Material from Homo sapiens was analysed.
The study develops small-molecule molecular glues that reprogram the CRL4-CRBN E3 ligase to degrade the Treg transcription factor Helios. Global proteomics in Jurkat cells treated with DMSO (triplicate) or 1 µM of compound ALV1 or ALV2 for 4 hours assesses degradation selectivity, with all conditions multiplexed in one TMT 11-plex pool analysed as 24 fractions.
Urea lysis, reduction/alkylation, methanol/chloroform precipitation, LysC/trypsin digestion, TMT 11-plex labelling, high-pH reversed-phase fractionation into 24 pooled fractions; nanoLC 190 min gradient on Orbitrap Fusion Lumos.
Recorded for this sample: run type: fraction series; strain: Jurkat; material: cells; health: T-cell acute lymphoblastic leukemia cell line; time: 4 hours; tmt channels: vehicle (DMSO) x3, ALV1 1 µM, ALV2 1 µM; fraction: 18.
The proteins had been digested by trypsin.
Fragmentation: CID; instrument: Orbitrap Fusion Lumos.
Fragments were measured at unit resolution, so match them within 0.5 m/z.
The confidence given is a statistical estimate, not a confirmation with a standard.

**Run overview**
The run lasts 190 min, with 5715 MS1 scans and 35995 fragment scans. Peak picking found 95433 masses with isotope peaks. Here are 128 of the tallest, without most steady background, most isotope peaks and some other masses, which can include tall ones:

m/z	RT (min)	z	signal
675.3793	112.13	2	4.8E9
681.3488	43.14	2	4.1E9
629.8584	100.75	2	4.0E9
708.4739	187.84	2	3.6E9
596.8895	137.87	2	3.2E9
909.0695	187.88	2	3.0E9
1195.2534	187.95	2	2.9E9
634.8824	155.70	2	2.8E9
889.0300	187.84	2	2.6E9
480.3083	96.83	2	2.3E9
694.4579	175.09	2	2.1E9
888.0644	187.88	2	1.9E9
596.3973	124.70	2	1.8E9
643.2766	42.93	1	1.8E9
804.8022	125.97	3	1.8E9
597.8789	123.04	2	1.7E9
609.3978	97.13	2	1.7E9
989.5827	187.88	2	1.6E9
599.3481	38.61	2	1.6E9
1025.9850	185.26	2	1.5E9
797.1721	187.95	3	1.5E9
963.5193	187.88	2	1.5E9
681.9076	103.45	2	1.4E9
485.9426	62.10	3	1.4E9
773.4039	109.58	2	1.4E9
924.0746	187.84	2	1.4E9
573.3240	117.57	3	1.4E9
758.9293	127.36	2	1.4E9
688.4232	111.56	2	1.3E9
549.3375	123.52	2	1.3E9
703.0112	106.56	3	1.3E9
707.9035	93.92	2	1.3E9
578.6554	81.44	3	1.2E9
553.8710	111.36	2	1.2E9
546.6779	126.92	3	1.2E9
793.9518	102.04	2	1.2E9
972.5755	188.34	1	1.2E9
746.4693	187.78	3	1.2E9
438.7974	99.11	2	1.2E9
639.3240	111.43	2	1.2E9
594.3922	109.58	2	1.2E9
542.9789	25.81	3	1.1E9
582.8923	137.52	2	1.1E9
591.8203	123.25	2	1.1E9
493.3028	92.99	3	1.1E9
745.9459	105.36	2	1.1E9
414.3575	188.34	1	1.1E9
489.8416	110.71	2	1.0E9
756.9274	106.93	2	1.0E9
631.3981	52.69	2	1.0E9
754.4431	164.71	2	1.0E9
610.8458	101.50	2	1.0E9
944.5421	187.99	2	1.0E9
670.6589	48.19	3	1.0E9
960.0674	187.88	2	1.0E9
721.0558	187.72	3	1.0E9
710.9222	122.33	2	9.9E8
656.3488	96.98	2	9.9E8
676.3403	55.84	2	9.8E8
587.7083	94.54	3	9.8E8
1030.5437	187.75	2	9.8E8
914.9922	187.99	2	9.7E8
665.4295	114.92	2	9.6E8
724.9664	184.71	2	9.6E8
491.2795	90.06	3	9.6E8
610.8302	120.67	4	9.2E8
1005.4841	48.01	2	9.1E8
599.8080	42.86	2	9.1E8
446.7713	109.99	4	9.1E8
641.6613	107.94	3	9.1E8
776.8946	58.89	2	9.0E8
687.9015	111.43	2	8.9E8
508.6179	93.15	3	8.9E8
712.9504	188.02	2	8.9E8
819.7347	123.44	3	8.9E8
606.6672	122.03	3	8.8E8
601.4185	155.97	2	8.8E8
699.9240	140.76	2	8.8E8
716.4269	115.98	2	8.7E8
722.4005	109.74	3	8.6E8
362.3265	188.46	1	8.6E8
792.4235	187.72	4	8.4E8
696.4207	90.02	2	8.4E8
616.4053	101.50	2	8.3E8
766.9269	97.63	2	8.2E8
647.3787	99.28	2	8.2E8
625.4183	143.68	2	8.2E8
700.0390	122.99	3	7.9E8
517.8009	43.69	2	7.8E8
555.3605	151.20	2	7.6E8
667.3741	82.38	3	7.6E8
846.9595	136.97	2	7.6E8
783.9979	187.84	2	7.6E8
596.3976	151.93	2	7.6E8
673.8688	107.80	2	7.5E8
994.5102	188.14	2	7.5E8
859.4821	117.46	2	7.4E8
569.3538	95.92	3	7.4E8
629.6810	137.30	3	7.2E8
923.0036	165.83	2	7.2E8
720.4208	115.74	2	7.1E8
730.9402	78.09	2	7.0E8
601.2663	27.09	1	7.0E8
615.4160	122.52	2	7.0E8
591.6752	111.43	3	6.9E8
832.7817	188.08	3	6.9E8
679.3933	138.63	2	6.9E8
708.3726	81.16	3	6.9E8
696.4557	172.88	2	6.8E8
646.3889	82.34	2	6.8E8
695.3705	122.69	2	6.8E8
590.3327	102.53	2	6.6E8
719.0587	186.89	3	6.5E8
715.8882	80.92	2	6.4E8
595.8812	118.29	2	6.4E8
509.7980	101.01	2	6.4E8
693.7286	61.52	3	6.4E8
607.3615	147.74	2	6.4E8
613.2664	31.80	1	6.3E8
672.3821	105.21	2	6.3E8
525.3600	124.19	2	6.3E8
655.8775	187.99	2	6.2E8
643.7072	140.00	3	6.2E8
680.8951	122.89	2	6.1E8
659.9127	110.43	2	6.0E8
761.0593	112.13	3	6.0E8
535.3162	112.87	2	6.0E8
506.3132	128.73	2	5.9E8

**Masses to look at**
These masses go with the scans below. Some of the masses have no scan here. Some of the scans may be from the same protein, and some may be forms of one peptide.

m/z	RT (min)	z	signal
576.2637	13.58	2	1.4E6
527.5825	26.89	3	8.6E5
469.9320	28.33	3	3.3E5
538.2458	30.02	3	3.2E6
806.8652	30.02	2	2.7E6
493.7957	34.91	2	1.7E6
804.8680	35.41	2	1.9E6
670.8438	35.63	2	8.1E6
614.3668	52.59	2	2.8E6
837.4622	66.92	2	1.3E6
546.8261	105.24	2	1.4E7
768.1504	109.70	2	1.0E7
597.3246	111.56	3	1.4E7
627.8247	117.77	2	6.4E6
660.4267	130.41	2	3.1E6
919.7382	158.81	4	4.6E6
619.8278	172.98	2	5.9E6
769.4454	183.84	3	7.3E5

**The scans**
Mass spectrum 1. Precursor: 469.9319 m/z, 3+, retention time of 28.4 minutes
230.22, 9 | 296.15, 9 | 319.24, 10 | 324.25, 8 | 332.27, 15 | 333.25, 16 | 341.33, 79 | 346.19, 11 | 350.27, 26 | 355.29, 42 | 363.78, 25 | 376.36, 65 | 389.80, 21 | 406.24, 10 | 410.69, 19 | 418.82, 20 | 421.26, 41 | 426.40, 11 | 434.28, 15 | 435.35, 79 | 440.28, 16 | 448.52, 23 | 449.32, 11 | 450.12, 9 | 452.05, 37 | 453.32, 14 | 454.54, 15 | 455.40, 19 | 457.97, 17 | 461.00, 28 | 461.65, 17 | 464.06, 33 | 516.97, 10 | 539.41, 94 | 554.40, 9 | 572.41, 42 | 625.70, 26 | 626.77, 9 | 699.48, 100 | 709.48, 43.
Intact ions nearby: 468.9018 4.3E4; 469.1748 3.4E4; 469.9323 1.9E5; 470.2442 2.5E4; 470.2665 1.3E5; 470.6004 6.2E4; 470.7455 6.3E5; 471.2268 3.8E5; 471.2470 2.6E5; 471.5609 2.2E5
Rank 1: [TMT6plex]-LQTHC[Carbamidomethyl]YK[TMT6plex]
Estimated confidence: probable
Annotation: y1 376.36; y2 539.41; y3 699.48; y4++ 418.82; b3 572.41; b4 709.48; b4++ 355.29; b5++ 435.35; b6++ 516.97; b2-H2O 453.32; b3-H2O 554.40; b5-H2O++ 426.40; prec-H2O+++ 464.06

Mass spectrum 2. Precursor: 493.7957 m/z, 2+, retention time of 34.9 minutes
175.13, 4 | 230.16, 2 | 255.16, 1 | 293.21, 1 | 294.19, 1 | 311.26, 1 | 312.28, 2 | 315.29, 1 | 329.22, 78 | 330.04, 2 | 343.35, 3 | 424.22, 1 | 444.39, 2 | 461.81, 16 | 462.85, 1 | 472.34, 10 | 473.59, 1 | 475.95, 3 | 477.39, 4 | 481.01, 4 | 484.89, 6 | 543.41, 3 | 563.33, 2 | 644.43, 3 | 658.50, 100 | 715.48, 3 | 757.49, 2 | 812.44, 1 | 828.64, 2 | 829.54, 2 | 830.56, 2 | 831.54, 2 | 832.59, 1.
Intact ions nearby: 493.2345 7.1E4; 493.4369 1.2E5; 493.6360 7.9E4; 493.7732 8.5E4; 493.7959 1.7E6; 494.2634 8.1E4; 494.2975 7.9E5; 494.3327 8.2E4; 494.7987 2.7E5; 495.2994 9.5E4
Rank 1: [TMT6plex]-LTVDGPR
Estimated confidence: probable
Alternative assignments: [TMT6plex]-ITVDGPR [unlikely]
The sequence fits with Ile and with Leu.
Annotation, assuming the first: y1 175.13; y3 329.22; y6 644.43; b1 343.35; b4 658.50; b5 715.48; y3-NH3 312.28; prec-H2O++ 484.89

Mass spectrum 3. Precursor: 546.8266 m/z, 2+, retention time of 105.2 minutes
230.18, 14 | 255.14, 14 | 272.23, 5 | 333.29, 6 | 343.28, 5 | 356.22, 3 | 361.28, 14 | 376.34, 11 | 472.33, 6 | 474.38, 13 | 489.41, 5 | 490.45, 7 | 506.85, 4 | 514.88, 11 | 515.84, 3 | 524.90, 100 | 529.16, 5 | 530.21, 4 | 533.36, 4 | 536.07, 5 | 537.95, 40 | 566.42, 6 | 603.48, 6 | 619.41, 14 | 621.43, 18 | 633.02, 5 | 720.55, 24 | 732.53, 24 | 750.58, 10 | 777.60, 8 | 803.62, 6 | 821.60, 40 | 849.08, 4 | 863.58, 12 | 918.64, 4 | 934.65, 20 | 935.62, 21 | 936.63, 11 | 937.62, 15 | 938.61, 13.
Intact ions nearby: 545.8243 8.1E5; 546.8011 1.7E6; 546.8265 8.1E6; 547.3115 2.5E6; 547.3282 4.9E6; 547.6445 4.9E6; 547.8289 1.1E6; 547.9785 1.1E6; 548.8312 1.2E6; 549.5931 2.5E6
Rank 1: [TMT6plex]-MLFVTPR
Estimated confidence: confident
Annotation: y2 272.23; y4 472.33; y5 619.41; y6 732.53; b1 361.28; b2 474.38; b3 621.43; b4 720.55; b5 821.60; b6 918.64; y2-NH3 255.14; y3-NH3 356.22; b3-H2O 603.48; b5-H2O 803.62; a1 333.29; prec-H2O++ 537.95

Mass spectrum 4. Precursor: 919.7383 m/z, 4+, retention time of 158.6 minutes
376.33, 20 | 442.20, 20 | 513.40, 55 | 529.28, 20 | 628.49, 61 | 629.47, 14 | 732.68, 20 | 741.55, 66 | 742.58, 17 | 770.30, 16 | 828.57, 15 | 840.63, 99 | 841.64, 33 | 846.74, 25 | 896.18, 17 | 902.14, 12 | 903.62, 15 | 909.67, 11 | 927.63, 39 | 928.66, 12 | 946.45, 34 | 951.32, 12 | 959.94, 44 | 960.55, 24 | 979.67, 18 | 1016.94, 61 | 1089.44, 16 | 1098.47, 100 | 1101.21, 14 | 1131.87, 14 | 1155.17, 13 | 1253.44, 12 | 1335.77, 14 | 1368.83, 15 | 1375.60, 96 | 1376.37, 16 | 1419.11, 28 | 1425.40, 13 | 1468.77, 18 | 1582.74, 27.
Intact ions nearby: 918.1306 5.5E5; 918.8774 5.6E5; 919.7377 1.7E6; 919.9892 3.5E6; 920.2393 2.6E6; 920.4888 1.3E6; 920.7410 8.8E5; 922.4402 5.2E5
Rank 1: [TMT6plex]-EVGILVSPDNDIYIAGGYRPSSSEVSIDHK[TMT6plex]
Estimated confidence: confident
Annotation: y1 376.33; y2 513.40; y5 828.57; y14++ 896.18; y16++ 959.94; y18++ 1098.47; y19+++ 770.30; y21+++ 846.74; y24++ 1419.11; y24+++ 946.45; b6 840.63; b11 1368.83; b19++ 1131.87; b28++ 1582.74; b4 or y3 628.49; y4 or b5 741.55; b7-H2O or y6-H2O 909.67; y6 or b7 927.63; y17++ or y26+++ 1016.94; y23++ or b24++ 1375.60; b6 13C 841.64

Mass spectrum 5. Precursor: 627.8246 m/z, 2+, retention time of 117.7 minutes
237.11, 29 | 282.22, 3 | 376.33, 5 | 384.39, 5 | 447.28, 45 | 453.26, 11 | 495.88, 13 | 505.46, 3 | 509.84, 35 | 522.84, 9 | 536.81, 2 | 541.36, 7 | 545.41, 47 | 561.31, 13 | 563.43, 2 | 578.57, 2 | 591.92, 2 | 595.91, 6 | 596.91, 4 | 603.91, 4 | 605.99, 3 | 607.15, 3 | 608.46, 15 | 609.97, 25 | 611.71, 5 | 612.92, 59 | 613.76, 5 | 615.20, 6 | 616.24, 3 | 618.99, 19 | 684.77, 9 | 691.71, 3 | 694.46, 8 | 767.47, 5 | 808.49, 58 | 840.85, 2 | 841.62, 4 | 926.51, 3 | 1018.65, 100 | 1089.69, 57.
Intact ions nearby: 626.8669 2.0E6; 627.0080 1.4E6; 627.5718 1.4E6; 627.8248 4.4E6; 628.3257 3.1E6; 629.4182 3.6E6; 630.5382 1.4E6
Rank 1: [TMT6plex]-VAYMNPIAM[Oxidation]
Estimated confidence: confident
Annotation: y2 237.11; y4 447.28; y5 561.31; y8 926.51; b3 563.43; b4 694.46; b5 808.49; b7 1018.65; b8 1089.69; b3-H2O 545.41; prec-H2O++ 618.99

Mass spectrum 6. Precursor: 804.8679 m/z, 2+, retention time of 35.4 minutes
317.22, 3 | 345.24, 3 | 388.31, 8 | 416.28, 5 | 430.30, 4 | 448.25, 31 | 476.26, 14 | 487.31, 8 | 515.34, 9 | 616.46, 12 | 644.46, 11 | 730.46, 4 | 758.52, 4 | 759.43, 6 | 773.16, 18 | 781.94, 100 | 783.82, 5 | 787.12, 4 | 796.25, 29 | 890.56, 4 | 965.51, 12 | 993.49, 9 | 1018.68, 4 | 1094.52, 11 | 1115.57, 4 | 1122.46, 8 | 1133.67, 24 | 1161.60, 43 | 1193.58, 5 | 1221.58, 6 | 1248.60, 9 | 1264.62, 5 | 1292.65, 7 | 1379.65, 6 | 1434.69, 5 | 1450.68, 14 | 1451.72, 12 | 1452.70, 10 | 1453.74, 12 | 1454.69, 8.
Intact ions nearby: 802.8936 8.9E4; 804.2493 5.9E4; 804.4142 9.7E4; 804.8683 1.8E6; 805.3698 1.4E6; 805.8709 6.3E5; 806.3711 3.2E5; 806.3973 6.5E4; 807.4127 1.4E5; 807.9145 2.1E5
Rank 1: [TMT6plex]-SAVENC[Carbamidomethyl]QDS[Formyl]WR
Estimated confidence: probable
Annotation: y3 476.26; y7 993.49; y8 1122.46; y9 1221.58; y10 1292.65; b1 317.22; b2 388.31; b3 487.31; b4 616.46; b5 730.46; b6 890.56; b7 1018.68; b8 1133.67; b9 1248.60; b10 1434.69; b8-H2O 1115.57; prec-H2O++ 796.25

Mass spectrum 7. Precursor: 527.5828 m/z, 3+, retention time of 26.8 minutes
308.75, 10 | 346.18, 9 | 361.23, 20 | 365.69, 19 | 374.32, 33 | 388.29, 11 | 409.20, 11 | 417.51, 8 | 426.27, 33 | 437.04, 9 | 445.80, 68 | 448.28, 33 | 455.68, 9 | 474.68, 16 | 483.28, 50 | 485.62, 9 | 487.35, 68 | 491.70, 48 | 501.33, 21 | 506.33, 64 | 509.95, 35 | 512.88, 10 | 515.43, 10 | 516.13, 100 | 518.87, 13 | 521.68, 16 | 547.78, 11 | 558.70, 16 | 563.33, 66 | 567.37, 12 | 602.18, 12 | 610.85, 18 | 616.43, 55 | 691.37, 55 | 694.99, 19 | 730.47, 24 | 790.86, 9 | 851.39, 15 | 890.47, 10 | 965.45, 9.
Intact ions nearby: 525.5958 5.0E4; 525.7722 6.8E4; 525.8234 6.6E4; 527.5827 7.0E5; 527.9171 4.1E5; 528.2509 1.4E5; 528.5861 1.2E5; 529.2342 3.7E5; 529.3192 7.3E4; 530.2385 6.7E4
Compared with scan 6, this peptide measures about 27.99 Da lighter. The peaks in common include that scan's b2, b3, b4, b5 and b6. Moved by the same mass: scan 6's y3 to 448.28, y7 to 965.45.
Rank 1: [TMT6plex]-SAVENC[Carbamidomethyl]QDSWR
Estimated confidence: confident
Annotation: y2 361.23; y3 448.28; y4 563.33; y5 691.37; y5++ 346.18; y6 851.39; y6++ 426.27; y7 965.45; y7++ 483.28; y8++ 547.78; b2 388.29; b3 487.35; b4 616.43; b5 730.47; b5++ 365.69; b6 890.47; b6++ 445.80; b7++ 509.95; b8++ 567.37; b9++ 610.85; b10-H2O++ 694.99; prec-H2O+++ 521.68

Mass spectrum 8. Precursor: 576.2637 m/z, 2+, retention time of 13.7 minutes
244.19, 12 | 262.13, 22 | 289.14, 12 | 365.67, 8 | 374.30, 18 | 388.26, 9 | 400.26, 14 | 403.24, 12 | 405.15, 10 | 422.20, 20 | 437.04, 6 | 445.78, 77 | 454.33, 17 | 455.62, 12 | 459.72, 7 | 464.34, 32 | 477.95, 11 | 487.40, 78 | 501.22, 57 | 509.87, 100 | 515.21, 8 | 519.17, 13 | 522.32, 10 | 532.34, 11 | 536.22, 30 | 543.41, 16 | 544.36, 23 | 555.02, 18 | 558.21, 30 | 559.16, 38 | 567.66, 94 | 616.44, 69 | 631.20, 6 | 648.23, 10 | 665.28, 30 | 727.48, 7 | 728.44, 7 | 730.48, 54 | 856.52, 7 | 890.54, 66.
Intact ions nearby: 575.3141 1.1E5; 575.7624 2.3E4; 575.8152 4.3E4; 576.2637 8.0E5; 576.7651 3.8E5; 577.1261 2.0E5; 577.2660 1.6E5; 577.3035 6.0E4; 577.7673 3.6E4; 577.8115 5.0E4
Against scan 7, this peptide measures about 429.21 Da lighter. The peaks in common include scan 7's b2, b3, b4, b5 and b6. Moved by the same mass: scan 7's y5 to 262.13 (y2 here), y6 to 422.20 (y3 here), y7 to 536.22 (y4 here).
Rank 1: [TMT6plex]-SAVENC[Carbamidomethyl]QD
Estimated confidence: confident
Annotation: y2 262.13; y3 422.20; y4 536.22; y5 665.28; b2 388.26; b3 487.40; b4 616.44; b5 730.48; b6 890.54; y2-H2O 244.19; y3-NH3 405.15; y5-NH3 648.23; a1 289.14; prec-H2O++ 567.66

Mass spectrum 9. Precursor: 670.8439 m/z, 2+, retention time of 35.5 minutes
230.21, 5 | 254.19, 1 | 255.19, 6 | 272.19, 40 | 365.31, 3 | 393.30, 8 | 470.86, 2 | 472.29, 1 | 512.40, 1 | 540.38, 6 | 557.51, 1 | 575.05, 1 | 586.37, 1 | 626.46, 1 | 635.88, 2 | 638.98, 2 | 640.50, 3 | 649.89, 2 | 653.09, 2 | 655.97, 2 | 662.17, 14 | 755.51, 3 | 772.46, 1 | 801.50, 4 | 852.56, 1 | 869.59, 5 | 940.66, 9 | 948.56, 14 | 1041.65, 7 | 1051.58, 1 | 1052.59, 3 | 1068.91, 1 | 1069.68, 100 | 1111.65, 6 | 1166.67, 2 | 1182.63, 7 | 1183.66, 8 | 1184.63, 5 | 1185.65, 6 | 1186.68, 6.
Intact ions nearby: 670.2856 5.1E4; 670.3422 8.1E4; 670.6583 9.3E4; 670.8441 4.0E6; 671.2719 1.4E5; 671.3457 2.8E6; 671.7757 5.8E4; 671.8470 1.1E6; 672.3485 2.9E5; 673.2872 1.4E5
Rank 1: [TMT6plex]-YFQSNAEPR
Estimated confidence: confident
Annotation: y2 272.19; y7 801.50; y8 948.56; b1 393.30; b2 540.38; b4 755.51; b5 869.59; b6 940.66; b7 1069.68; b8 1166.67; y2-NH3 255.19; b5-NH3 852.56; b7-H2O 1051.58; b7-NH3 1052.59; a1 365.31; a2 512.40; a3 640.50; a7 1041.65; prec-H2O++ 662.17

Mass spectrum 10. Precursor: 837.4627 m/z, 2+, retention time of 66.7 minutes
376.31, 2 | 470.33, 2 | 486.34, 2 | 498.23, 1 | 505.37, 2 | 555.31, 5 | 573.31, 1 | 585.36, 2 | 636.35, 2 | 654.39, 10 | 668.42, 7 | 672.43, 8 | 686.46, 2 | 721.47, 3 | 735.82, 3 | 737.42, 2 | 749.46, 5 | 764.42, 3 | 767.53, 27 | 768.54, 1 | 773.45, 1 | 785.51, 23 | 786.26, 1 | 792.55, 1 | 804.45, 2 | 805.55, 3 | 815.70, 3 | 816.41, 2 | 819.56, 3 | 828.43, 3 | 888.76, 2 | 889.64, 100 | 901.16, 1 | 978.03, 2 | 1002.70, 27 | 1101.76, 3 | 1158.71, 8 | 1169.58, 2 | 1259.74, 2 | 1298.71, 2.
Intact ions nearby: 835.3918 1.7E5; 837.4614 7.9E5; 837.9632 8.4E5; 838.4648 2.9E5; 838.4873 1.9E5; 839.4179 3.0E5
Rank 1: VTVDTGVIPASEEK[TMT6plex]
Estimated confidence: confident
Annotation: y1 376.31; y2 505.37; y4 721.47; y6 889.64; y7 1002.70; y8 1101.76; y9 1158.71; y12++ 737.42; b6 573.31; b7 672.43; b8 785.51; b13 1298.71; b6-H2O 555.31; b7-H2O 654.39; b8-H2O 767.53; prec-H2O++ 828.43; b8-H2O 13C 768.54

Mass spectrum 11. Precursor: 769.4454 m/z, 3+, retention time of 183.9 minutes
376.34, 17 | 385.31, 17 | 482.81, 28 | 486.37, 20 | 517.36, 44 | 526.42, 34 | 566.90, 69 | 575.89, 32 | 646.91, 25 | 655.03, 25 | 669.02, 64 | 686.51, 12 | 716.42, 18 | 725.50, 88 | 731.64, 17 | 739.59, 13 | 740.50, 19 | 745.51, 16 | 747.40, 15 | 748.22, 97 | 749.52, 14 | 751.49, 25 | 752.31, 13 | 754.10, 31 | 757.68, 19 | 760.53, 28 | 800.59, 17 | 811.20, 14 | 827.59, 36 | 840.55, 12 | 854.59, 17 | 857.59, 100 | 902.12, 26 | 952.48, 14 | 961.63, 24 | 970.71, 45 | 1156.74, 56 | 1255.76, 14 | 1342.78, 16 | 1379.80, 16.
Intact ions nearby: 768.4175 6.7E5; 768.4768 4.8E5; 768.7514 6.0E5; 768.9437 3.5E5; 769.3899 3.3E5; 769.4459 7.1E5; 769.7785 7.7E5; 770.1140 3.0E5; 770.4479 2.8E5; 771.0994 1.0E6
Rank 1: [TMT6plex]-LGQVSIHSVWLGNSITPLR
Estimated confidence: confident
Annotation: y3 385.31; y4 486.37; y6 686.51; y7 800.59; y8 857.59; y9 970.71; y10 1156.74; y11 1255.76; y12 1342.78; y13++ 740.50; b6 827.59; b7++ 482.81; b8++ 526.42; b9++ 575.89; b10++ 669.02; b11++ 725.50; b12++ 754.10; b13++ 811.20; b14++ 854.59; b16++ 961.63; y13-H2O++ 731.64; b9-H2O++ 566.90; b11-H2O++ 716.42; b15-H2O++ 902.12; y15++ or y8-NH3 840.55

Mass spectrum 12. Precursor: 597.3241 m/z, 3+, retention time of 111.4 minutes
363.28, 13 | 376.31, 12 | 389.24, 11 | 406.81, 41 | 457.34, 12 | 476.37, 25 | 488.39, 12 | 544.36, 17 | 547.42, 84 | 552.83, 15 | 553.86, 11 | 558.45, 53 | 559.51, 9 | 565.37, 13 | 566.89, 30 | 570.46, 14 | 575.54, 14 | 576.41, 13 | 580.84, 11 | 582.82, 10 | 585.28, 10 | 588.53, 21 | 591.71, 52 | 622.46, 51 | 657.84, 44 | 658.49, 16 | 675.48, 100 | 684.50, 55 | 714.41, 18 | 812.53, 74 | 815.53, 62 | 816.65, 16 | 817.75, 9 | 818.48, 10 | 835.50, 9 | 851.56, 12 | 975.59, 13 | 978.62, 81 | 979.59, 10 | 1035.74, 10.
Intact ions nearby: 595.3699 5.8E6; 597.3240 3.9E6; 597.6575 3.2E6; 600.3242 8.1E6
Rank 1: [TMT6plex]-NLLNMYHQALSTR
Estimated confidence: confident
Annotation: y3 363.28; y4 476.37; y5 547.42; y6 675.48; y7 812.53; y7++ 406.81; y8 975.59; y8++ 488.39; b2 457.34; b3 570.46; b4 684.50; b5 815.53; b6 978.62; b7++ 558.45; b8++ 622.46; b9++ 657.84; b10++ 714.41; prec-H2O+++ 591.71; b5 13C 816.65; b6 13C 979.59

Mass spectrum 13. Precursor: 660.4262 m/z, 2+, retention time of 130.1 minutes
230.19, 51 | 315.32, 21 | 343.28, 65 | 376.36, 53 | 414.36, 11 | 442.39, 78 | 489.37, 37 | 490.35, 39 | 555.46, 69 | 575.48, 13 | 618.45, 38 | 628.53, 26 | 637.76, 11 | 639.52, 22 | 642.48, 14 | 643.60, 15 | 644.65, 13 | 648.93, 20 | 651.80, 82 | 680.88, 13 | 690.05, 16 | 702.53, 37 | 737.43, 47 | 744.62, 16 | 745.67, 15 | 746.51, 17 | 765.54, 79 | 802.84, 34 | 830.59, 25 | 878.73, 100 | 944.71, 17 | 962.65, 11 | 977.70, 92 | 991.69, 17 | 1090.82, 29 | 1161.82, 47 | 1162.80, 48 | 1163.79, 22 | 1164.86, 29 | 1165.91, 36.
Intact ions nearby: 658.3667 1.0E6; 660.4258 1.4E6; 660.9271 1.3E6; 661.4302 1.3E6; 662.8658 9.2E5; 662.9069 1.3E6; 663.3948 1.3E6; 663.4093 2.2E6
Rank 1: [TMT6plex]-LVLFQNK[TMT6plex]
Estimated confidence: confident
Annotation: y1 376.36; y2 490.35; y3 618.45; y4 765.54; y5 878.73; y6 977.70; y6++ 489.37; b1 343.28; b2 442.39; b3 555.46; b4 702.53; b5 830.59; b6 944.71; a1 315.32; a2 414.36; prec-H2O++ 651.80

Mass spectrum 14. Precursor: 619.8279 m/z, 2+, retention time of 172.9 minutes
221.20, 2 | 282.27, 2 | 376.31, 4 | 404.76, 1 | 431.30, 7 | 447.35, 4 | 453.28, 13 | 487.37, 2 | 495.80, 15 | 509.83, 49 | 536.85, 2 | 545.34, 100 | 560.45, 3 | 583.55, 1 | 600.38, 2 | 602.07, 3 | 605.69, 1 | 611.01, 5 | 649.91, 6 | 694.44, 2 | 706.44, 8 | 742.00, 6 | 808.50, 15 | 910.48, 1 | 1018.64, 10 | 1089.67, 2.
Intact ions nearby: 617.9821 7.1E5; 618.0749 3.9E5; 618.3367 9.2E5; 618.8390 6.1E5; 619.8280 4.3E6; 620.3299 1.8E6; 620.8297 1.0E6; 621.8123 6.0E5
Against scan 5, this peptide measures about 15.99 Da lighter. Recurring here: that scan's b4, b5, b7 and b8. Shifted by that mass: that scan's y2 to 221.20, y4 to 431.30, y5 to 545.34, y8 to 910.48.
Rank 1: [TMT6plex]-VAYMNPIAM
Estimated confidence: confident
Annotation: y2 221.20; y4 431.30; y5 545.34; y8 910.48; b4 694.44; b5 808.50; b7 1018.64; b8 1089.67; prec-H2O++ 611.01

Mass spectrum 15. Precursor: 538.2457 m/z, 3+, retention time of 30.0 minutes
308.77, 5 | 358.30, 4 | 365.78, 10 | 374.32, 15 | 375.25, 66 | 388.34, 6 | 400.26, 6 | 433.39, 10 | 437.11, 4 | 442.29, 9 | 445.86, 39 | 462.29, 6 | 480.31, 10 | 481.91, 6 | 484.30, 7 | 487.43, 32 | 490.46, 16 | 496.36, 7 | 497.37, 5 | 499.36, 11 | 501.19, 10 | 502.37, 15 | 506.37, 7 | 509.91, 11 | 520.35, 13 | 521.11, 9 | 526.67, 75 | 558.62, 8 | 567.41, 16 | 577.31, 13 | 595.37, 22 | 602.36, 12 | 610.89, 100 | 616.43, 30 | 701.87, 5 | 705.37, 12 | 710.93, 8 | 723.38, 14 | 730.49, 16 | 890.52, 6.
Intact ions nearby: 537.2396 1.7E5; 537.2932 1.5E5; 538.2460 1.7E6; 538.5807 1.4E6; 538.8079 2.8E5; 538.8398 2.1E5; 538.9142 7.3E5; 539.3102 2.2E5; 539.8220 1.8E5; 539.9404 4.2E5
Compared with scan 7, this peptide measures about 31.99 Da heavier. The peaks in common include scan 7's b4, b5, b5++, b6, b6++, b7++, b8++ and b9++. Moved by the same mass, divided by the ion's charge: that scan's y3 to 480.31, y4 to 595.37, y5 to 723.38, y6++ to 442.29, y7++ to 499.36.
Rank 1: [TMT6plex]-SAVENC[Carbamidomethyl]QDSW[Dioxidation]R
Estimated confidence: probable
Annotation: y3 480.31; y4 595.37; y5 723.38; y6++ 442.29; y7++ 499.36; b2 388.34; b3 487.43; b4 616.43; b5 730.49; b5++ 365.78; b6 890.52; b6++ 445.86; b7++ 509.91; b8++ 567.41; b9++ 610.89; y2-H2O 375.25; y3-H2O 462.29; y4-H2O 577.31; y5-H2O 705.37; y6-H2O++ 433.39; y7-H2O++ 490.46; b10-H2O++ 710.93

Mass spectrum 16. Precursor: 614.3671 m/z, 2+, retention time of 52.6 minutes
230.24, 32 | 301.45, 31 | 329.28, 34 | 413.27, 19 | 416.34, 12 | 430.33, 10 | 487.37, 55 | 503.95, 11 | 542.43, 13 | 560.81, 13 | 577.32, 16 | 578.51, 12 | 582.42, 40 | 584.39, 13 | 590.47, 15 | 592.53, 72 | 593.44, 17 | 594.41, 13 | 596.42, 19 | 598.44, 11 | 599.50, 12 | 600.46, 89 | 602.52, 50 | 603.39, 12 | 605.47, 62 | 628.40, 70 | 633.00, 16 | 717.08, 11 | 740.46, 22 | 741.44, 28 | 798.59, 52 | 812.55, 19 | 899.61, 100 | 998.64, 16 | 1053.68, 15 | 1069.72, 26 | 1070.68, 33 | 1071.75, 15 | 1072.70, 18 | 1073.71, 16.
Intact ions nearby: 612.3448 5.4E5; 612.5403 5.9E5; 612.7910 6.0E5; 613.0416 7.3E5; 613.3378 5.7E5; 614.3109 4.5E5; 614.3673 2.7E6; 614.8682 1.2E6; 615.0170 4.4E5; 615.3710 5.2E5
Rank 1: [TMT6plex]-VSALPTPASR
Estimated confidence: confident
Annotation: y4 430.33; y6 628.40; y7 741.44; y8 812.55; y9 899.61; b1 329.28; b2 416.34; b3 487.37; b4 600.46; b6 798.59; b9 1053.68; y4-NH3 413.27; b4-H2O 582.42; a1 301.45; prec-H2O++ 605.47

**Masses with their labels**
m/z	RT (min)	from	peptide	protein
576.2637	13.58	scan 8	[TMT6plex]-SAVENC[Carbamidomethyl]QD	PGD
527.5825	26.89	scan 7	[TMT6plex]-SAVENC[Carbamidomethyl]QDSWR	PGD
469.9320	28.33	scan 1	[TMT6plex]-LQTHC[Carbamidomethyl]YK[TMT6plex]	NSMCE1
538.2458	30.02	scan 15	[TMT6plex]-SAVENC[Carbamidomethyl]QDSW[Dioxidation]R	PGD
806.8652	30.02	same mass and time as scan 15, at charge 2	[TMT6plex]-SAVENC[Carbamidomethyl]QDSW[Dioxidation]R	PGD
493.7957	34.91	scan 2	[TMT6plex]-LTVDGPR	KANSL3 (or a close relative)
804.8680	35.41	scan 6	[TMT6plex]-SAVENC[Carbamidomethyl]QDS[Formyl]WR	PGD
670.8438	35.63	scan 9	[TMT6plex]-YFQSNAEPR	NSMCE1
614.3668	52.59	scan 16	[TMT6plex]-VSALPTPASR	GTSE1
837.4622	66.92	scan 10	VTVDTGVIPASEEK[TMT6plex]	EIF5B
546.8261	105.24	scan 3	[TMT6plex]-MLFVTPR	KANSL3
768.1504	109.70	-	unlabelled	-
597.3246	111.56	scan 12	[TMT6plex]-NLLNMYHQALSTR	EXOC3
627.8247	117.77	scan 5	[TMT6plex]-VAYMNPIAM[Oxidation]	FAM133B (or a close relative)
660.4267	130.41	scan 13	[TMT6plex]-LVLFQNK[TMT6plex]	KBTBD8
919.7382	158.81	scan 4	[TMT6plex]-EVGILVSPDNDIYIAGGYRPSSSEVSIDHK[TMT6plex]	KBTBD8
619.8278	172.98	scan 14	[TMT6plex]-VAYMNPIAM	FAM133B (or a close relative)
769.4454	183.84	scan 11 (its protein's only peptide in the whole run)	[TMT6plex]-LGQVSIHSVWLGNSITPLR	HTT (rests on one peptide)

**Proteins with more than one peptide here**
- Scans 1 and 9: 2 peptides of Non-structural maintenance of chromosomes element 1 homolog (NSMCE1, Q8WV22). These scans cover residues 36-42 and 219-227 of its 266 residues.
- Scans 2 and 3: 2 peptides of KAT8 regulatory NSL complex subunit 3 (KANSL3, Q9P2N6). These scans cover residues 59-65 and 380-386 of its 904 residues. 1 of the peptides could also come from a close relative.
- Scans 4 and 13: 2 peptides of Kelch repeat and BTB domain-containing protein 8 (KBTBD8, Q8NFY9). These scans cover residues 326-355 and 527-533 of its 601 residues.
- Scans 6, 7, 8 and 15: 2 peptides of 6-phosphogluconate dehydrogenase, decarboxylating (PGD, P52209). These scans cover residues 397-407 of its 483 residues.